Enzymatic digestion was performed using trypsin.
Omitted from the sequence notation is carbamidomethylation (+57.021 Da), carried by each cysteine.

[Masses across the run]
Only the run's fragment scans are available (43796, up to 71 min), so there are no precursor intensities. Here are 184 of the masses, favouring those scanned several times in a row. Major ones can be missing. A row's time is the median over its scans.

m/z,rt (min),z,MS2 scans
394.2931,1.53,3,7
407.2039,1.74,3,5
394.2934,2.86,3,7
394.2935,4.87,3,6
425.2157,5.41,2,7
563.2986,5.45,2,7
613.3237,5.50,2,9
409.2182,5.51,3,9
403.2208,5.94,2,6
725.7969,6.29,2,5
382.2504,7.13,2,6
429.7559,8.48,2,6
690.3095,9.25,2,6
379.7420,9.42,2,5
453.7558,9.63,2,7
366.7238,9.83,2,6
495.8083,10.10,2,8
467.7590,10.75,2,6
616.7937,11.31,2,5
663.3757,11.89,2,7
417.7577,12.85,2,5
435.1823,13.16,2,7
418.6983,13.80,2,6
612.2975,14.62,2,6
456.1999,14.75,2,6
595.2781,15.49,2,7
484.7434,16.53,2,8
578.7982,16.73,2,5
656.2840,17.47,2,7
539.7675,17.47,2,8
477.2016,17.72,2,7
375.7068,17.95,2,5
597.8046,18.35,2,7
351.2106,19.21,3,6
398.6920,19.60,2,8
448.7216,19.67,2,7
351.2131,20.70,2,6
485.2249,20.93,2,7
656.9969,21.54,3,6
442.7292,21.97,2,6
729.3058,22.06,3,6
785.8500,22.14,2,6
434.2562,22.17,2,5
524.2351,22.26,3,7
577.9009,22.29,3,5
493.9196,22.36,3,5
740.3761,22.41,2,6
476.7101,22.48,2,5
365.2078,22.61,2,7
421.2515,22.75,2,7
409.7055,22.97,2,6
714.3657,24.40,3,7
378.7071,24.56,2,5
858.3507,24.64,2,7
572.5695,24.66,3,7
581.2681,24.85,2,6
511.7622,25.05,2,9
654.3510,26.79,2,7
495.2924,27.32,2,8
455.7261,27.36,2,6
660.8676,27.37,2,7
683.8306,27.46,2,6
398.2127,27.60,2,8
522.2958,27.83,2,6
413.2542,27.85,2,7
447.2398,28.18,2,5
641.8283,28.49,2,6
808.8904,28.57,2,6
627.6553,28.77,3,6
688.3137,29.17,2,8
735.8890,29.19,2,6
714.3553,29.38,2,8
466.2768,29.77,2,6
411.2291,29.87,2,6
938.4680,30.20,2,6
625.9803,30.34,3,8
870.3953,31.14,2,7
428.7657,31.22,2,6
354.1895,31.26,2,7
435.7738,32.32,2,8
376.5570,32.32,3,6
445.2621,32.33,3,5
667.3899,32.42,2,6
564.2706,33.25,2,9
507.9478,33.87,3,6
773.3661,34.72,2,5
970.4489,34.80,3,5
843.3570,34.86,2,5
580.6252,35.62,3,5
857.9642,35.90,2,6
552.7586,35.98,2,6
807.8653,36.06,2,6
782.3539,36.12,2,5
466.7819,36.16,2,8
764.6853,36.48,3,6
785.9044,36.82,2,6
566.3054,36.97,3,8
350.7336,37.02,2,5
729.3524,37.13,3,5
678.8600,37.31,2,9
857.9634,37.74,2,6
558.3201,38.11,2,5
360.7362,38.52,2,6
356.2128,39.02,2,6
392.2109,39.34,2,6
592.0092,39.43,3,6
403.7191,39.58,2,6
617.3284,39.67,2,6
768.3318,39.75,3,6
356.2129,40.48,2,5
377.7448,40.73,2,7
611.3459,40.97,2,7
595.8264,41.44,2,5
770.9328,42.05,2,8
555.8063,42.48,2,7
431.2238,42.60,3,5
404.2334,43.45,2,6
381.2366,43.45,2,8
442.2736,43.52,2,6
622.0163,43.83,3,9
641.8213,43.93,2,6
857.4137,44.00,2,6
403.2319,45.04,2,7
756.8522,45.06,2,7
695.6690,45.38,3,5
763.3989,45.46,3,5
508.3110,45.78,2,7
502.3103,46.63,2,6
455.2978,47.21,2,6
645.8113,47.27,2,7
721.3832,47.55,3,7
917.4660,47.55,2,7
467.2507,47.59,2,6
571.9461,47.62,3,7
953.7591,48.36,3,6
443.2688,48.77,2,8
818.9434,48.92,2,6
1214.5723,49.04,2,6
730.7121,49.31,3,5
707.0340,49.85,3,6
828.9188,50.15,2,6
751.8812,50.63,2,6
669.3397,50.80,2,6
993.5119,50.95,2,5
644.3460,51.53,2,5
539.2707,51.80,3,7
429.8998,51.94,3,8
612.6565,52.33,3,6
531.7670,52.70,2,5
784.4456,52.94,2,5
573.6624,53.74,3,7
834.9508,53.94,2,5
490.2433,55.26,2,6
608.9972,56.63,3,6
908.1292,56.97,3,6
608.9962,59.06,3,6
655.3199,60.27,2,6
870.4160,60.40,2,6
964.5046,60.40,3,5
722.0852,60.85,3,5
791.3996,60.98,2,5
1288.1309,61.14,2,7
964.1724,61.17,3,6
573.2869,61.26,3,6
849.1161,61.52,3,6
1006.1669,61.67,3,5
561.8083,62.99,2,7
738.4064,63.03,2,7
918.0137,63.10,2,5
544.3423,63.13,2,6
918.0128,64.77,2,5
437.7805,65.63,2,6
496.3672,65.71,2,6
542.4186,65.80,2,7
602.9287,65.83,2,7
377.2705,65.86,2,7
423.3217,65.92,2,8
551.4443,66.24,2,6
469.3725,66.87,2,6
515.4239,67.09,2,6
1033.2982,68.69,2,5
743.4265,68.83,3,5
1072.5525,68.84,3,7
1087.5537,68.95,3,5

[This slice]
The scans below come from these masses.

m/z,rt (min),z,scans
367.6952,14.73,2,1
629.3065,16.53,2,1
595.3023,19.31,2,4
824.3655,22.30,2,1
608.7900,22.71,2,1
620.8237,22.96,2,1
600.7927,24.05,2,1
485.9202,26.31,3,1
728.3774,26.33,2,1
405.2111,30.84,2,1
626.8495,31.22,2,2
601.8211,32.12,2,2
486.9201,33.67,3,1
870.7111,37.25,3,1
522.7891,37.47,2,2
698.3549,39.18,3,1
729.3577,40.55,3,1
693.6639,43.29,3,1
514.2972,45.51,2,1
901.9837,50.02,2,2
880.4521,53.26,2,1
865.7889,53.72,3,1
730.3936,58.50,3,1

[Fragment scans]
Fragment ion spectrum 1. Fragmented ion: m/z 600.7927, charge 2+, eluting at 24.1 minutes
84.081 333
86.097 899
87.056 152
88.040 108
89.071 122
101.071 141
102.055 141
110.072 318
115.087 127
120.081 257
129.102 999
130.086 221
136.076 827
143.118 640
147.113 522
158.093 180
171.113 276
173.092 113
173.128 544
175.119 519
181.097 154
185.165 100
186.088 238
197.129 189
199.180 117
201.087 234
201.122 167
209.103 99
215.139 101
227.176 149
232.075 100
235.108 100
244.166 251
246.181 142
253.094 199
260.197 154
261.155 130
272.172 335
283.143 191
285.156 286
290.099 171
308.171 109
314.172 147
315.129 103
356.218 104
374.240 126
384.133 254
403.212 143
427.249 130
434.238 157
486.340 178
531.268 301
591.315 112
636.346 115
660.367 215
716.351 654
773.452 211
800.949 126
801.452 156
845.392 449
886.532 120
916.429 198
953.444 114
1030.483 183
Peaks accounted for: y1 +R (175.119), y2 +P (272.172), y3 +M (403.212), y5 +GA (531.268), y7 +GQ (716.351), y8 +E (845.392), y9 +A (916.429), y10 +N (1030.483), b2 +GI (171.113), b3 +N (285.156), y1-NH3 (158.093), a2 (143.118), int(NAE) (315.129), L/I immonium (86.097), N immonium (87.056), Q immonium (101.071), E immonium (102.055)
Leading candidate: GINAEGQGAMPR
Probability correct: 99%
Lower-ranked matches: none

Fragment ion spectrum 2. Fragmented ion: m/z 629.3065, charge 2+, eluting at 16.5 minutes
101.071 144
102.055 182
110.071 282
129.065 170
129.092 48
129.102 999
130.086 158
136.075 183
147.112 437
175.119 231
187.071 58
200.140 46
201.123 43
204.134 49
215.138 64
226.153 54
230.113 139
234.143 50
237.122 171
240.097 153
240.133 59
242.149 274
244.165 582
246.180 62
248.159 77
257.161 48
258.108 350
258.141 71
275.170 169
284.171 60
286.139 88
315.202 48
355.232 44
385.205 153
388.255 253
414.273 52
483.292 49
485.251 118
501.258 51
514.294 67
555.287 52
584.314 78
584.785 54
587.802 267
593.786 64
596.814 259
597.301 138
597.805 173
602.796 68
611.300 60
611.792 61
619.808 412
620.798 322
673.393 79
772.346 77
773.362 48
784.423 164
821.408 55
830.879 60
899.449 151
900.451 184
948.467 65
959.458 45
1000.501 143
Peaks accounted for: y1 +K (147.112), y2 +H (284.171), y4 +SN (485.251), y5 +V (584.314), y7 +SL (784.423), y8 +D (899.449), y9 +T (1000.501), y11²⁺ +GE (593.786), b2 +AG (129.065), b3 +E (258.108), b8 (773.362), y1-H2O (129.102), y1-NH3 (130.086), y11-H2O²⁺ (584.785), b3-H2O (240.097), a2 (101.071), a3 (230.113), p-NH3²⁺ (620.798), E immonium (102.055), H immonium (110.071)
Leading candidate: AGETDSLVSNHK
Probability correct: 99%
Lower-ranked matches: none

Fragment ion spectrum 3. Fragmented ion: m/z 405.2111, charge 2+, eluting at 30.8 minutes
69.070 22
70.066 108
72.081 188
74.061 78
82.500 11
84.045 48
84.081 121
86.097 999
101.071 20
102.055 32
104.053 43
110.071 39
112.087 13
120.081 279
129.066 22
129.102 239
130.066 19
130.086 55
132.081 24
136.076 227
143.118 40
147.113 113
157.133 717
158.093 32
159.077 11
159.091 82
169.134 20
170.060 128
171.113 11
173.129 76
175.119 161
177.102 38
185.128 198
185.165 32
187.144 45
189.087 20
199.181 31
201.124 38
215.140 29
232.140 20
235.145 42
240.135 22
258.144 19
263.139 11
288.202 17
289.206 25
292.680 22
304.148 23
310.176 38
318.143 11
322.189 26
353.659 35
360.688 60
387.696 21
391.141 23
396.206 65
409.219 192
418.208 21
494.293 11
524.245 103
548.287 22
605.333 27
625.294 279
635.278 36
Peaks accounted for: y1 +R (175.119), y2 +F (322.189), y3 +S (409.219), y4 +D (524.245), y5 +T (625.294), b2 +AL (185.128), y1-NH3 (158.093), y5-H2O²⁺ (304.148), y6-H2O²⁺ (360.688), a2 (157.133), p-H2O²⁺ (396.206), int(LT-CO) (187.144), int(LT) (215.140), T immonium (74.061), L/I immonium (86.097), R-NH3 immonium (112.087), F immonium (120.081)
Leading candidate: ALTDSFR
Probability correct: 75%
Lower-ranked matches: none

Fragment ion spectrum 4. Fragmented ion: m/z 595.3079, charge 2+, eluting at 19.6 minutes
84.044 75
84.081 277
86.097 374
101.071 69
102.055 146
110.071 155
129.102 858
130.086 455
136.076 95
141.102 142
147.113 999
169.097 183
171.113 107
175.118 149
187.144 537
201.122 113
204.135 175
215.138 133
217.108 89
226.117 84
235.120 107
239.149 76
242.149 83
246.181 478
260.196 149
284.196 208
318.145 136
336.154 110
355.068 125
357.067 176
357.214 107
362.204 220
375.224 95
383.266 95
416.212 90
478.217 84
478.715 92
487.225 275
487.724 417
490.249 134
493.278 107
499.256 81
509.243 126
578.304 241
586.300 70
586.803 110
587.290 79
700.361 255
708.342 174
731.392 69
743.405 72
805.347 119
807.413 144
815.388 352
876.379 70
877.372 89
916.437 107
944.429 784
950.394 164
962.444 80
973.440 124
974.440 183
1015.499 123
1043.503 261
Peaks accounted for: y1 +K (147.113), y2 +V (246.181), y3 +E (375.224), y4 +D (490.249), b6 (700.361), b7 +D (815.388), b8 +E (944.429), b9 +V (1043.503), y1-H2O (129.102), y1-NH3 (130.086), y3-H2O (357.214), b2-NH3 (239.149), a8 (916.437), a9 (1015.499), p-H2O²⁺ (586.300), E-H2O immonium (84.044), K-NH3 immonium (84.081), L/I immonium (86.097), E immonium (102.055)
Leading candidate: VRDLTDDEVK
Probability correct: 90%
Lower-ranked matches: none

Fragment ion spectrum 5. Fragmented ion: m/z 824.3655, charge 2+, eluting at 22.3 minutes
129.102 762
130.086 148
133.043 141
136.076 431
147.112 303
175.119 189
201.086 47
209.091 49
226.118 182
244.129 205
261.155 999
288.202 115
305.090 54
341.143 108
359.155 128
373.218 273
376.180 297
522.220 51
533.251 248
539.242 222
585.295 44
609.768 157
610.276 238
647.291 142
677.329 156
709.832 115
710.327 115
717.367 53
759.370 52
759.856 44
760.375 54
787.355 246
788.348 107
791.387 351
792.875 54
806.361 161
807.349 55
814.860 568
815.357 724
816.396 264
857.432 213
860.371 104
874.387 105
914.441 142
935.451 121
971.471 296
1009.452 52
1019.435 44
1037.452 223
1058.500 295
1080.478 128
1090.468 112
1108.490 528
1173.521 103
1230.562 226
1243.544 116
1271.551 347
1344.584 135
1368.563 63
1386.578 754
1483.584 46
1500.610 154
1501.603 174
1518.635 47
Peaks accounted for: y1 +K (147.112), y2 +N (261.155), y3 +D (376.180), y4 +Y (539.242), y5 +A (610.276), y7 +SY (860.371), y10²⁺ +RSD (609.768), b2 +EA (201.086), b5 +IDR (585.295), b7 +SD (787.355), b8 +S (874.387), b9 +Y (1037.452), b10 +A (1108.490), b11 +Y (1271.551), b12 +D (1386.578), b13 +N (1500.610), y1-H2O (129.102), y1-NH3 (130.086), y2-NH3 (244.129), y3-NH3 (359.155), y4-NH3 (522.220), b9-H2O (1019.435), b10-H2O (1090.468), b12-H2O (1368.563), b13-NH3 (1483.584), a9 (1009.452), p-H2O²⁺ (814.860), p-NH3²⁺ (815.357), Y immonium (136.076), b13 M+1 (1501.603)
Leading candidate: EAIDRSDSYAYDNK picked at isotope +1
Probability correct: 99%
Lower-ranked matches: none

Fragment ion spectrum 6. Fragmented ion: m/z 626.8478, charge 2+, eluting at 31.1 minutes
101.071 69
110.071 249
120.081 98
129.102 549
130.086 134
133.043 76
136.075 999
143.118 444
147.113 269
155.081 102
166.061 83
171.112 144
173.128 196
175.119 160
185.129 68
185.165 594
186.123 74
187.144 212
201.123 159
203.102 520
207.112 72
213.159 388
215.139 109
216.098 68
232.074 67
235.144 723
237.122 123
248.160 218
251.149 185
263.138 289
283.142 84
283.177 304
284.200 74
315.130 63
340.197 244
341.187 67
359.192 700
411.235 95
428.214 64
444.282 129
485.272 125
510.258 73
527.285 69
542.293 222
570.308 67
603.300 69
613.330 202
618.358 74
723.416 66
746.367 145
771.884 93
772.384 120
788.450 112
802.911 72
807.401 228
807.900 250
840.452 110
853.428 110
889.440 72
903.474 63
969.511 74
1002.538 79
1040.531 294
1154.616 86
Peaks accounted for: y2 +PS (203.102), y5 +PGK (485.272), y6 +G (542.293), y7 +A (613.330), y9 +NL (840.452), y10 +E (969.511), y11 +A (1040.531), b2 +VL (213.159), b3 +A (284.200), b5 +EN (527.285), y6-NH3²⁺ (263.138), b5-NH3 (510.258), a2 (185.165), int(AGPG) (283.142), int(PGK) (283.177), int(AEN) (315.130), int(GPGK) (340.197), int(LAEN) (428.214)
Leading candidate: VLAENLAGPGKPS
Probability correct: 99%
Lower-ranked matches: none

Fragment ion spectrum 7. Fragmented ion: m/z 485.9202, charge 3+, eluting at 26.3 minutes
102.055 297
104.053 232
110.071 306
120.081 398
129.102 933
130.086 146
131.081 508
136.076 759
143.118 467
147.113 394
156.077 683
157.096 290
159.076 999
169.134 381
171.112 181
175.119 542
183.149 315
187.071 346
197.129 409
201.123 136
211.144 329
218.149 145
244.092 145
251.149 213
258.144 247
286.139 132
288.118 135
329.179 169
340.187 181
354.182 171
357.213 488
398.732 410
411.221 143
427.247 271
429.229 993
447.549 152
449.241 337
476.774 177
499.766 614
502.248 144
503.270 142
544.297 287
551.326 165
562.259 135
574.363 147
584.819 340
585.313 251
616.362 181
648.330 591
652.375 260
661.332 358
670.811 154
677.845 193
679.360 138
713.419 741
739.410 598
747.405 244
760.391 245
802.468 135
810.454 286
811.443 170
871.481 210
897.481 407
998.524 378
Peaks accounted for: y1 +R (175.119), y4 +FTK (551.326), y5 +T (652.375), y6 +S (739.410), y7 +A (810.454), y8 +S (897.481), y8²⁺ (449.241), y9 +T (998.524), y9²⁺ (499.766), y11²⁺ +GL (584.819), y13²⁺ +GE (677.845), b2 +TG (159.076), b3 +E (288.118), a2 (131.081), int(GEG) (244.092), E immonium (102.055), F immonium (120.081)
Leading candidate: TGEGLTSASTFTKR
Probability correct: 99%
Lower-ranked matches: none

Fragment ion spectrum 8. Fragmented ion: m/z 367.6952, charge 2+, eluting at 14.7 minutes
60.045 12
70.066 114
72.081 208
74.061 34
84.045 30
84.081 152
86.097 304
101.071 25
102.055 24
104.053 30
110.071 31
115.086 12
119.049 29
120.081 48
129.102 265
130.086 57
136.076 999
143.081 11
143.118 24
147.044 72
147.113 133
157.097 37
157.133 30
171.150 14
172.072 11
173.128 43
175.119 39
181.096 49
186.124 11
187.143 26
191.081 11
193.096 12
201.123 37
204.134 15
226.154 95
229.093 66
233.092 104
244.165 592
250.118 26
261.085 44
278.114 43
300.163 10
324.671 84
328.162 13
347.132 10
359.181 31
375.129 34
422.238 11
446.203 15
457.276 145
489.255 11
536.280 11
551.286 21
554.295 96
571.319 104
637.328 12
Peaks accounted for: y1 +K (147.113), y2 +P (244.165), y5 +GGV (457.276), y6 +N (571.319), b2 +YN (278.114), y1-H2O (129.102), y1-NH3 (130.086), y2-H2O (226.154), y6-NH3 (554.295), b2-NH3 (261.085), b4-NH3 (375.129), a2 (250.118), p-NH3²⁺ (359.181), int(GV) (157.097), int(NG) (172.072), int(NGG) (229.093), int(NGGV) (328.162), P immonium (70.066), V immonium (72.081), K-NH3 immonium (84.081), Y immonium (136.076)
Leading candidate: YNGGVPK
Probability correct: 90%
Lower-ranked matches: none

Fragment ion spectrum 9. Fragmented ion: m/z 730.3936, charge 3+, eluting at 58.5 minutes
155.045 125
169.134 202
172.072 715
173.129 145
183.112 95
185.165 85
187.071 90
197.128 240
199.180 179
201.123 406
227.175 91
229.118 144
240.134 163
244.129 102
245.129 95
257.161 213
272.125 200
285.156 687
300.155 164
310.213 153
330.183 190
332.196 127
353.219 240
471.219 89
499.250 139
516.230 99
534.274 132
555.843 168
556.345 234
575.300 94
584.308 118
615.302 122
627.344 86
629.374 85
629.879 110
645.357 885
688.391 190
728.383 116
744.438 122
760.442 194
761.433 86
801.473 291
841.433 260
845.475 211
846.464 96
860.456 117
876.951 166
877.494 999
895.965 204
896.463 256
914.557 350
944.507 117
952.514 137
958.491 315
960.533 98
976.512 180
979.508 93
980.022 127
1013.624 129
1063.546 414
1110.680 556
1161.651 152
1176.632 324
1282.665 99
Peaks accounted for: no assignments
Leading candidate: unidentified

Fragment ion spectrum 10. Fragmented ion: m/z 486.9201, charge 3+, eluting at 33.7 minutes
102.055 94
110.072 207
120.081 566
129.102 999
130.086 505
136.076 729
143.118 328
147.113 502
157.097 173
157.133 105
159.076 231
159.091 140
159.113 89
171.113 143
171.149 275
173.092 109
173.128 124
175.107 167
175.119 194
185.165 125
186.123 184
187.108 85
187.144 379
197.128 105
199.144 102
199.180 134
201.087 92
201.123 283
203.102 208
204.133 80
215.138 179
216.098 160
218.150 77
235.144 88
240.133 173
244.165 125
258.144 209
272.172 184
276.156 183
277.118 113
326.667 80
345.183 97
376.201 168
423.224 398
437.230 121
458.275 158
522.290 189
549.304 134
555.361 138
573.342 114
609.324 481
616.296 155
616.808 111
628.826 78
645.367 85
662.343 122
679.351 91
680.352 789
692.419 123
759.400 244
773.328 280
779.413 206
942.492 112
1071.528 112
Peaks accounted for: y1 +K (147.113), y2 +E (276.156), y3 +F (423.224), y4 +V (522.290), y5 +S (609.324), y6 +A (680.352), y8 +YV (942.492), y9 +E (1071.528), y11²⁺ +GK (628.826), y12²⁺ +T (679.351), b2 +TT (203.102), y1-H2O (129.102), y1-NH3 (130.086), y2-H2O (258.144), y6-H2O (662.343), a2 (175.107), int(VA-CO) (143.118), int(TG) (159.076), int(SV-CO) (159.113), int(VA) (171.113), int(GK) (186.123), int(SV) (187.108), int(FE) (277.118), E immonium (102.055), F immonium (120.081), Y immonium (136.076)
Leading candidate: TTGKEYVASVFEK
Probability correct: 99%
Lower-ranked matches: none

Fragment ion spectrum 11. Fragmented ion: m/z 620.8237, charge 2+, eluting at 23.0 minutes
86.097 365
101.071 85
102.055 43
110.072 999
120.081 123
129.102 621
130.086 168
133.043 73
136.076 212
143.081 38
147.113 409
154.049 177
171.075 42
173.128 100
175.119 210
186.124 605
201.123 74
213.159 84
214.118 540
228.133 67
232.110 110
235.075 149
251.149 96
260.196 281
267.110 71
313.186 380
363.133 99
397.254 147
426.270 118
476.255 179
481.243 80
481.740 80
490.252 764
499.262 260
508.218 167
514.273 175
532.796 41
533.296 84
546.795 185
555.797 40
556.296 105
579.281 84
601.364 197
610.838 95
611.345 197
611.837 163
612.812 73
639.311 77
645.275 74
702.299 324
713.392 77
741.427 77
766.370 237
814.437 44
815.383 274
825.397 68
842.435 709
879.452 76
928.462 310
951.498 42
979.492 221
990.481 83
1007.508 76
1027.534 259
Peaks accounted for: y1 +K (147.113), y5 (508.218), y6 +H (645.275), y7 +G (702.299), y8 +L (815.383), y9 +L (928.462), y10 +V (1027.534), y10²⁺ (514.273), b2 +NV (214.118), b3 +V (313.186), b4 +L (426.270), y1-H2O (129.102), y1-NH3 (130.086), a2 (186.124), int(VL) (213.159), L/I immonium (86.097), H immonium (110.072), C(cam) immonium (133.043)
Leading candidate: NVVLLGHSGCGK
Probability correct: 90%
Lower-ranked matches: none
Probable second peptide in the scan: SM[+15.9949]QIAADQYAK, 2+, precursor 621.29. Ions: b2 (235.075), b3 (363.133), y7 (766.370), y8 (879.452), y9 (1007.508)

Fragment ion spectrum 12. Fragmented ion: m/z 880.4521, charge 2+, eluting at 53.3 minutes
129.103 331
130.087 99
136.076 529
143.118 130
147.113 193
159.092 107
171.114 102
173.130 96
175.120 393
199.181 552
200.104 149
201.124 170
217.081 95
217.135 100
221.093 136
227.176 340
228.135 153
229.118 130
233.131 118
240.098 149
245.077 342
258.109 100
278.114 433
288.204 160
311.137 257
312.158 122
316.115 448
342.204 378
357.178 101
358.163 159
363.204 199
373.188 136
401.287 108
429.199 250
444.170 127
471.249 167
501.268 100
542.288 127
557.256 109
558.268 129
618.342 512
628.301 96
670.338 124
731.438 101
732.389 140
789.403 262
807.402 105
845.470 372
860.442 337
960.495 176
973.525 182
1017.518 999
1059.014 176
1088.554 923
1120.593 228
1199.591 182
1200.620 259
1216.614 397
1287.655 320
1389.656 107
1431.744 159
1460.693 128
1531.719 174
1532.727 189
Peaks accounted for: no assignments
Leading candidate: no peptide assigned

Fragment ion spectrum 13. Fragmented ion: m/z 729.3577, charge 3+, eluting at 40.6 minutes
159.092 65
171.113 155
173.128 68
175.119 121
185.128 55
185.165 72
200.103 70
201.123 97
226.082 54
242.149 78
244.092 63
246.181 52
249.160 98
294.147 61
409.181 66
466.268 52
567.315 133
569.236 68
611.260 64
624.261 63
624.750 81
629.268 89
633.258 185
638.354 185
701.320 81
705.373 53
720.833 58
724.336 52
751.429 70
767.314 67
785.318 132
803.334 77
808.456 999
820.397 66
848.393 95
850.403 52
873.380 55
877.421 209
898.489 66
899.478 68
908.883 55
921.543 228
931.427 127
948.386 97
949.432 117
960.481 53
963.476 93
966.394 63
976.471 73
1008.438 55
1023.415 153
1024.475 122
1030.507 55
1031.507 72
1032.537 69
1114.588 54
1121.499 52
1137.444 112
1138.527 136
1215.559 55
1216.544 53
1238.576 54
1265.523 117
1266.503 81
Peaks accounted for: y2 +VK (246.181), y4 +GY (466.268), y5 +T (567.315), y6 +A (638.354), y7 +L (751.429), y8 +G (808.456), y9 +I (921.543), b4 (409.181), b6 +GY (629.268), b8 +SS (803.334), b9 +Y (966.394), b10 +G (1023.415), b11 +N (1137.444), b11²⁺ (569.236), b12 +Q (1265.523), b12²⁺ (633.258), b6-H2O (611.260), b8-H2O (785.318), b9-H2O (948.386), b12-H2O²⁺ (624.261), b12-NH3²⁺ (624.750), int(IG) (171.113), int(LA) (185.128), int(QI) (242.149)
Leading candidate: EAAHGYSSYGNQIGLATGYVK
Probability correct: 99%
Lower-ranked matches: none

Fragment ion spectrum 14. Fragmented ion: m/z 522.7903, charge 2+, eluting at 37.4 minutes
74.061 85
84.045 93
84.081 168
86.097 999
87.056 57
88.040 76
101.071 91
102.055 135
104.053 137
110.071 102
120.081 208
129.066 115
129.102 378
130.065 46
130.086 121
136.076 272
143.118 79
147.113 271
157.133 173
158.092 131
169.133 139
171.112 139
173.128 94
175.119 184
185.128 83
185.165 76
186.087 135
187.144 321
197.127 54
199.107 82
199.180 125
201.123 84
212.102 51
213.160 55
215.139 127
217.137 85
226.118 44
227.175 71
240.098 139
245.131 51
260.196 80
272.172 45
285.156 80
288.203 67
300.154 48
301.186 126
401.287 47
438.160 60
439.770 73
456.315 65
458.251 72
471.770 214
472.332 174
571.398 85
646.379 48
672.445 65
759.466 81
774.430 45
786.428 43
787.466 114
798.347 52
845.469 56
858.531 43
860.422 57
Peaks accounted for: y1 +K (147.113), y2 +L (260.196), y4 +PV (456.315), y7 +EM[+15.9949]L (845.469), y8²⁺ +P (471.770), b2 +TP (199.107), y1-H2O (129.102), y1-NH3 (130.086), y8-CH4SO²⁺ (439.770), a1 (74.061), a2 (171.112), a3 (300.154), E-H2O immonium (84.045), K-NH3 immonium (84.081), L/I immonium (86.097), E immonium (102.055), M immonium (104.053)
Leading candidate: TPEM[+15.9949]LPVLK picked at isotope +1
Probability correct: 55%
Lower-ranked matches: none

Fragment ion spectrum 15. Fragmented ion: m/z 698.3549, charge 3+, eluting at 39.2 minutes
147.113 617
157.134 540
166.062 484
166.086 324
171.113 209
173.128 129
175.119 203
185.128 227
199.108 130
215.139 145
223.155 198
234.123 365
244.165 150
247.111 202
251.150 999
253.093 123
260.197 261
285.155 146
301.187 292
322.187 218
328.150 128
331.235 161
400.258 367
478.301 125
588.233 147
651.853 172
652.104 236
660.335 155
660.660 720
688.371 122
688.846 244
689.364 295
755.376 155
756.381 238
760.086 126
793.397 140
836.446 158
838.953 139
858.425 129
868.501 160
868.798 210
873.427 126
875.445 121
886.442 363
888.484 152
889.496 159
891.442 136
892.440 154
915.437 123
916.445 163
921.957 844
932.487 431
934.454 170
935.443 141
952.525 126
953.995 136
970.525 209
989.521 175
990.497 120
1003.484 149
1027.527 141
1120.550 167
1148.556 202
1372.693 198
Peaks accounted for: y1 +K (147.113), y2 +L (260.197), y3 +A (331.235), y4 +F (478.301), y8 (970.525), y12 (1372.693), y16²⁺ (886.442), y17²⁺ +A (921.957), y18³⁺ +H (660.660), b2 +IH (251.150), b3 +A (322.187), a2 (223.155)
Leading candidate: IHAGENVGCGKDYTLFALK
Probability correct: 99%
Lower-ranked matches: none

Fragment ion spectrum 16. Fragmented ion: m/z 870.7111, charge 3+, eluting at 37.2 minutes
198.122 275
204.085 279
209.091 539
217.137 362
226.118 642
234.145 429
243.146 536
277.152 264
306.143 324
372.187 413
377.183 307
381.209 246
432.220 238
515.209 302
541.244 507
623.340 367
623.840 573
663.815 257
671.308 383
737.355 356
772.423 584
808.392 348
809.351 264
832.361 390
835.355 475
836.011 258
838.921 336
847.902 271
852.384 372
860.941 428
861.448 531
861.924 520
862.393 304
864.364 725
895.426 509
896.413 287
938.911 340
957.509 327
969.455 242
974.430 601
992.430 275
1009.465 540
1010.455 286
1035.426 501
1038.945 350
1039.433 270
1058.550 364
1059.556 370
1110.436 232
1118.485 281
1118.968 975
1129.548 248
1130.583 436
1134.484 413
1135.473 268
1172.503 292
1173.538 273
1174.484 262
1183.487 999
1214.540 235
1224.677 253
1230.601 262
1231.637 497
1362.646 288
Peaks accounted for: no assignments
Leading candidate: no reliable match

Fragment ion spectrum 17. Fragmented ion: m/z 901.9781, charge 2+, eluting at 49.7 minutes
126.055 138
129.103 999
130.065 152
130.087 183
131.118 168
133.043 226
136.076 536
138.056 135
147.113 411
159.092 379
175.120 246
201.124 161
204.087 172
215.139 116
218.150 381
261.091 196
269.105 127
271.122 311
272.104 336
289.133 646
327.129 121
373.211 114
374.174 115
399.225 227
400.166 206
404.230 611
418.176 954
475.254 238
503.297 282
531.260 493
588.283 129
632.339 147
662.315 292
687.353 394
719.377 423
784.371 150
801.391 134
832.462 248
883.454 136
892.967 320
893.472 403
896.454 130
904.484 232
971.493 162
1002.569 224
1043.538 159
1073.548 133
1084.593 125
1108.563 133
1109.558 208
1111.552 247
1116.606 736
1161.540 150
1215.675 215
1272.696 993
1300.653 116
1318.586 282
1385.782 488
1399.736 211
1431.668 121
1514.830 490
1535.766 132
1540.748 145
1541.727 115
Peaks accounted for: y1 +K (147.113), y2 +A (218.150), y3 +W (404.230), y4 +V (503.297), y5 +E (632.339), y6 +S (719.377), y7 +L (832.462), y9 +VA (1002.569), y10 +N (1116.606), y11 +V (1215.675), y12 +G (1272.696), y13 +L (1385.782), y14 +E (1514.830), b2 +CK (289.133), b3 +E (418.176), b4 +L (531.260), b5 +G (588.283), b6 +V (687.353), b7 +N (801.391), b9 +VA (971.493), b10 +L (1084.593), b12 +SE (1300.653), b13 +V (1399.736), y1-H2O (129.103), y1-NH3 (130.087), y2-NH3 (201.124), b2-H2O (271.122), b2-NH3 (272.104), b3-H2O (400.166), b7-NH3 (784.371), a1 (133.043), p-H2O²⁺ (892.967), p-NH3²⁺ (893.472), int(ELGV) (399.225), W immonium (159.092)
Leading candidate: CKELGVNVALSEVWAK
Probability correct: 99%
Lower-ranked matches: none

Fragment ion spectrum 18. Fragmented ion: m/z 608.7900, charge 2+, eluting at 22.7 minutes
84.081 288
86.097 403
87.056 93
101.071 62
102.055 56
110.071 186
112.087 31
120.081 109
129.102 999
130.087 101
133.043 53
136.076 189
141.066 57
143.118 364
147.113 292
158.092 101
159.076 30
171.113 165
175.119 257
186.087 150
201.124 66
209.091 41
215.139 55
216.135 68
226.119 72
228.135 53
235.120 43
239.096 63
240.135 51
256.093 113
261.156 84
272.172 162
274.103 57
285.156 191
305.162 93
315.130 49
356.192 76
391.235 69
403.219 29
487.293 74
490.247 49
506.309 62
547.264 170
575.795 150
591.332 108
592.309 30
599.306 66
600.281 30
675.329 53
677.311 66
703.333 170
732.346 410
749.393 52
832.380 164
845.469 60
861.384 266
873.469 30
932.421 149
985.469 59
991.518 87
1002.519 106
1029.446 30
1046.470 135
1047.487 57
Peaks accounted for: no assignments
Leading candidate: none found

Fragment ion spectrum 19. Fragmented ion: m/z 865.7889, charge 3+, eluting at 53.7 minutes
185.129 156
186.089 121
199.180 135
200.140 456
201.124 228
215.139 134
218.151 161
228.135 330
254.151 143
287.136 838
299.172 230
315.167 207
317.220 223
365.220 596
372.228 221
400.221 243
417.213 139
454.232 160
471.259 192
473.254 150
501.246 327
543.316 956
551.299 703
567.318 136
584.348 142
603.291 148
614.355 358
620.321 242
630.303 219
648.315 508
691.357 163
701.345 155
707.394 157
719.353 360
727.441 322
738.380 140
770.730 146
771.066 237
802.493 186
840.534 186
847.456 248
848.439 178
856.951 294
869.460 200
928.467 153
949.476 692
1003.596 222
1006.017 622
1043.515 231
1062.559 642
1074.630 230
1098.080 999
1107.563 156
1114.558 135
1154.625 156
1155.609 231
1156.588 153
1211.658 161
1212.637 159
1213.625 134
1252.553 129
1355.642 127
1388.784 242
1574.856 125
Peaks accounted for: y3 +GLK (317.220), y5 +PE (543.316), y6 +A (614.355), y7 +L (727.441), y8 +I (840.534), y9 +Y (1003.596), y10 +A (1074.630), y13 +GEK (1388.784), y15 +AD (1574.856), y16²⁺ +Y (869.460), y17²⁺ +C (949.476), y18²⁺ +I (1006.017), y19²⁺ +L (1062.559), y20²⁺ +A (1098.080), y21²⁺ +I (1154.625), y22²⁺ +N (1211.658), b3 +TAN (287.136), b4 +I (400.221), b5 +A (471.259), b6 +L (584.348), y6-NH3²⁺ (299.172), b5-NH3 (454.232), b6-NH3 (567.318), a4 (372.228), int(IA) (185.129), int(AN) (186.089), int(KA) (200.140), int(NI) (228.135), int(GEK) (315.167)
Leading candidate: TANIALICYADGEKAYILAPEGLK picked at isotope +1
Probability correct: 99%
Lower-ranked matches: none

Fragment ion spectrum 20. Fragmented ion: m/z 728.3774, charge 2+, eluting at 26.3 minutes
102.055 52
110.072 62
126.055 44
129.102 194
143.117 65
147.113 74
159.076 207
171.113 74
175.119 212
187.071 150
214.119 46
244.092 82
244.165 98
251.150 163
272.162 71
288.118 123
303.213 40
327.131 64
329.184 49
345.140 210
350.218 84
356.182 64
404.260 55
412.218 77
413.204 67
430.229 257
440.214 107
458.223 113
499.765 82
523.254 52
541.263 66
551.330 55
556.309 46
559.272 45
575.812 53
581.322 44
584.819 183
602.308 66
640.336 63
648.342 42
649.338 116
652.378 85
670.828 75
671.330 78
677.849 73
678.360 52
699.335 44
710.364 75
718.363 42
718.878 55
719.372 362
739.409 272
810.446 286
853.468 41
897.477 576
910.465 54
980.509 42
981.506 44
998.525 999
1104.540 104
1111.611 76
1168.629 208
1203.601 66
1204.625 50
The same neutral mass as scan 7, at another charge and at about the same time. The peaks in common include scan 7's y5, y6, y7, y8, y9, y9²⁺, y11²⁺ and y13²⁺.
Peaks accounted for: y1 +R (175.119), y2 +K (303.213), y3 +T (404.260), y4 +F (551.330), y5 +T (652.378), y6 +S (739.409), y7 +A (810.446), y8 +S (897.477), y9 +T (998.525), y9²⁺ (499.765), y10 +L (1111.611), y10²⁺ (556.309), y11 +G (1168.629), y11²⁺ (584.819), y12²⁺ +E (649.338), y13²⁺ +G (677.849), b2 +TG (159.076), b3 +E (288.118), b4 +G (345.140), b5 +L (458.223), b6 +T (559.272), y9-H2O (980.509), y9-NH3 (981.506), y11-H2O²⁺ (575.812), y12-H2O²⁺ (640.336), b4-H2O (327.131), b5-H2O (440.214), b6-H2O (541.263), b8-H2O (699.335), a5 (430.229), p-H2O²⁺ (719.372), int(GL-CO) (143.117), int(GL) (171.113), int(GE) (187.071), int(GEG) (244.092), int(GLT) (272.162), E immonium (102.055)
Leading candidate: TGEGLTSASTFTKR
Probability correct: 99%
Lower-ranked matches: none

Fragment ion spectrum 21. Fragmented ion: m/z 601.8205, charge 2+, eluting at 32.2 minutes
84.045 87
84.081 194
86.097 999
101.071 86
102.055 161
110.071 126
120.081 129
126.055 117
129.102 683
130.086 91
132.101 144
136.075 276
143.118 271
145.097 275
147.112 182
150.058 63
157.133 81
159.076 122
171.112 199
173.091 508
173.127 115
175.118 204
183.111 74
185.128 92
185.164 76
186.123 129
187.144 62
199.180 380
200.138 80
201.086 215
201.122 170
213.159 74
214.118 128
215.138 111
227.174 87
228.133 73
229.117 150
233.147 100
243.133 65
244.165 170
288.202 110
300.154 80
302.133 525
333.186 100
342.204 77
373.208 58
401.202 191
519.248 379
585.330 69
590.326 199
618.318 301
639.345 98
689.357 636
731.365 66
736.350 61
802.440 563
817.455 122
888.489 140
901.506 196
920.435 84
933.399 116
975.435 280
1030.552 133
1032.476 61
Peaks accounted for: y1 +R (175.118), y3 +GT (333.186), y5 +GE (519.248), y6 +V (618.318), y7 +A (689.357), y8 +L (802.440), y9 +V (901.506), y10 +E (1030.552), b2 +TA (173.091), b3 +E (302.133), b4 +V (401.202), a2 (145.097), a4 (373.208), int(AV-CO) (143.118), int(LA-CO) (157.133), int(GT) (159.076), int(AV) (171.112), int(LA) (185.128), int(VL-CO) (185.164), int(AE) (201.086), int(EV-CO) (201.122), int(VL) (213.159), int(AVG) (228.133), int(EV) (229.117), int(AEV) (300.154), int(EVL) (342.204), E-H2O immonium (84.045), L/I immonium (86.097), E immonium (102.055)
Leading candidate: TAEVLAVGEGTR
Probability correct: 99%
Lower-ranked matches: none

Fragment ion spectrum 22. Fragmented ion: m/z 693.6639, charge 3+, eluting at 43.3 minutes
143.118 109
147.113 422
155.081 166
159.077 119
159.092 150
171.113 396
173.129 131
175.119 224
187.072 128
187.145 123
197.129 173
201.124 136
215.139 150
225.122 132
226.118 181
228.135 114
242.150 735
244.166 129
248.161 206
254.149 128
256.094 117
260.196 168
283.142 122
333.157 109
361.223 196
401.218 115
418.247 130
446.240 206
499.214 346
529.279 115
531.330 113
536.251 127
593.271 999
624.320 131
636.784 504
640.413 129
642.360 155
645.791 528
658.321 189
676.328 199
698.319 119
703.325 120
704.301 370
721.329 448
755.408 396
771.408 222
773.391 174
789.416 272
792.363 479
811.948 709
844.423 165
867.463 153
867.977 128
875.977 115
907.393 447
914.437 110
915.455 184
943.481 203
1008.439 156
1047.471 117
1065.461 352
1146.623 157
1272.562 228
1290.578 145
Peaks accounted for: y1 +K (147.113), y2 +T (248.161), y4 +CQ (536.251), y5 +G (593.271), y6 +Q (721.329), y7 +A (792.363), y8 +D (907.393), y9 +T (1008.439), y10 +G (1065.461), y13 +PGA (1290.578), y13²⁺ (645.791), b2 +IG (171.113), b3 +A (242.150), b5 +FG (446.240), b8 +LTE (789.416), b10 +PG (943.481), y6-H2O (703.325), y6-NH3 (704.301), y13-H2O (1272.562), y13-H2O²⁺ (636.784), b7-H2O (642.360), b8-H2O (771.408), a2 (143.118), a5 (418.247), int(PG) (155.081), int(GT) (159.077), int(DA) (187.072), int(LT-CO) (187.145), int(LT-H2O) (197.129), int(LT) (215.139), int(PGA) (226.118), int(PGAG) (283.142), int(GAFG) (333.157), int(PGAGTD) (499.214)
Leading candidate: IGAFGLTEPGAGTDAQGCQTK
Probability correct: 99%
Lower-ranked matches: none

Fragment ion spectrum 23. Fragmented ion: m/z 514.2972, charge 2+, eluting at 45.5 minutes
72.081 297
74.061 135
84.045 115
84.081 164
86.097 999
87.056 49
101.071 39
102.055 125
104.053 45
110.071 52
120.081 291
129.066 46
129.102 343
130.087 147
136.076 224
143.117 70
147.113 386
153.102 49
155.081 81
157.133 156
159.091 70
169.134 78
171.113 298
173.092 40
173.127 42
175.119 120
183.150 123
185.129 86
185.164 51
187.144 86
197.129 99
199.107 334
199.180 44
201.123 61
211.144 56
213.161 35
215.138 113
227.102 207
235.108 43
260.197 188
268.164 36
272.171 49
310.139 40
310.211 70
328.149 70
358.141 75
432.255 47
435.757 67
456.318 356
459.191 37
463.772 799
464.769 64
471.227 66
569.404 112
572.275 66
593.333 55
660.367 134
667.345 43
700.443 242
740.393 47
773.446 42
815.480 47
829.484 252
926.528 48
Peaks accounted for: y1 +K (147.113), y2 +L (260.197), y4 +PV (456.318), y5 +L (569.404), y6 +M (700.443), y7 +E (829.484), y8 +P (926.528), y8²⁺ (463.772), b2 +TP (199.107), b3 +E (328.149), b4 +M (459.191), b5 +L (572.275), y1-H2O (129.102), y1-NH3 (130.087), b3-H2O (310.139), a1 (74.061), a2 (171.113), int(PV-CO) (169.134), int(LP-CO) (183.150), int(VL-CO) (185.164), int(PV) (197.129), int(LP) (211.144), int(VL) (213.161), int(PE) (227.102), int(LPV) (310.211), int(PEM) (358.141), int(PEML) (471.227), int(PEMLPV) (667.345), V immonium (72.081), E-H2O immonium (84.045), K-NH3 immonium (84.081), L/I immonium (86.097), E immonium (102.055), M immonium (104.053)
Leading candidate: TPEMLPVLK
Probability correct: 99%
Lower-ranked matches: none

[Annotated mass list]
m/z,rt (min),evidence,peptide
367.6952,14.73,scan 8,YNGGVPK
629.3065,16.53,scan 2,AGETDSLVSNHK
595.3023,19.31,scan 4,VRDLTDDEVK
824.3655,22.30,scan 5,EAIDRSDSYAYDNK picked at isotope +1
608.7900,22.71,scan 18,no label
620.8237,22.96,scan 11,NVVLLGHSGCGK
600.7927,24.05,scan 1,GINAEGQGAMPR
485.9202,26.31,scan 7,TGEGLTSASTFTKR
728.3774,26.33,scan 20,TGEGLTSASTFTKR
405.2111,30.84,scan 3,ALTDSFR (uncertain)
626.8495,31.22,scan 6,VLAENLAGPGKPS
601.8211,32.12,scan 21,TAEVLAVGEGTR
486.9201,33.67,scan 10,TTGKEYVASVFEK
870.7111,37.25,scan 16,no label
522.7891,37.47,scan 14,TPEM[+15.9949]LPVLK picked at isotope +1 (uncertain)
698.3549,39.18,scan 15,IHAGENVGCGKDYTLFALK
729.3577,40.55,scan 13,EAAHGYSSYGNQIGLATGYVK
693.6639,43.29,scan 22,IGAFGLTEPGAGTDAQGCQTK
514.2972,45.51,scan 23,TPEMLPVLK
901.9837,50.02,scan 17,CKELGVNVALSEVWAK
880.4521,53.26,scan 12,no label
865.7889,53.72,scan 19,TANIALICYADGEKAYILAPEGLK picked at isotope +1
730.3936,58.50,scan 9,no label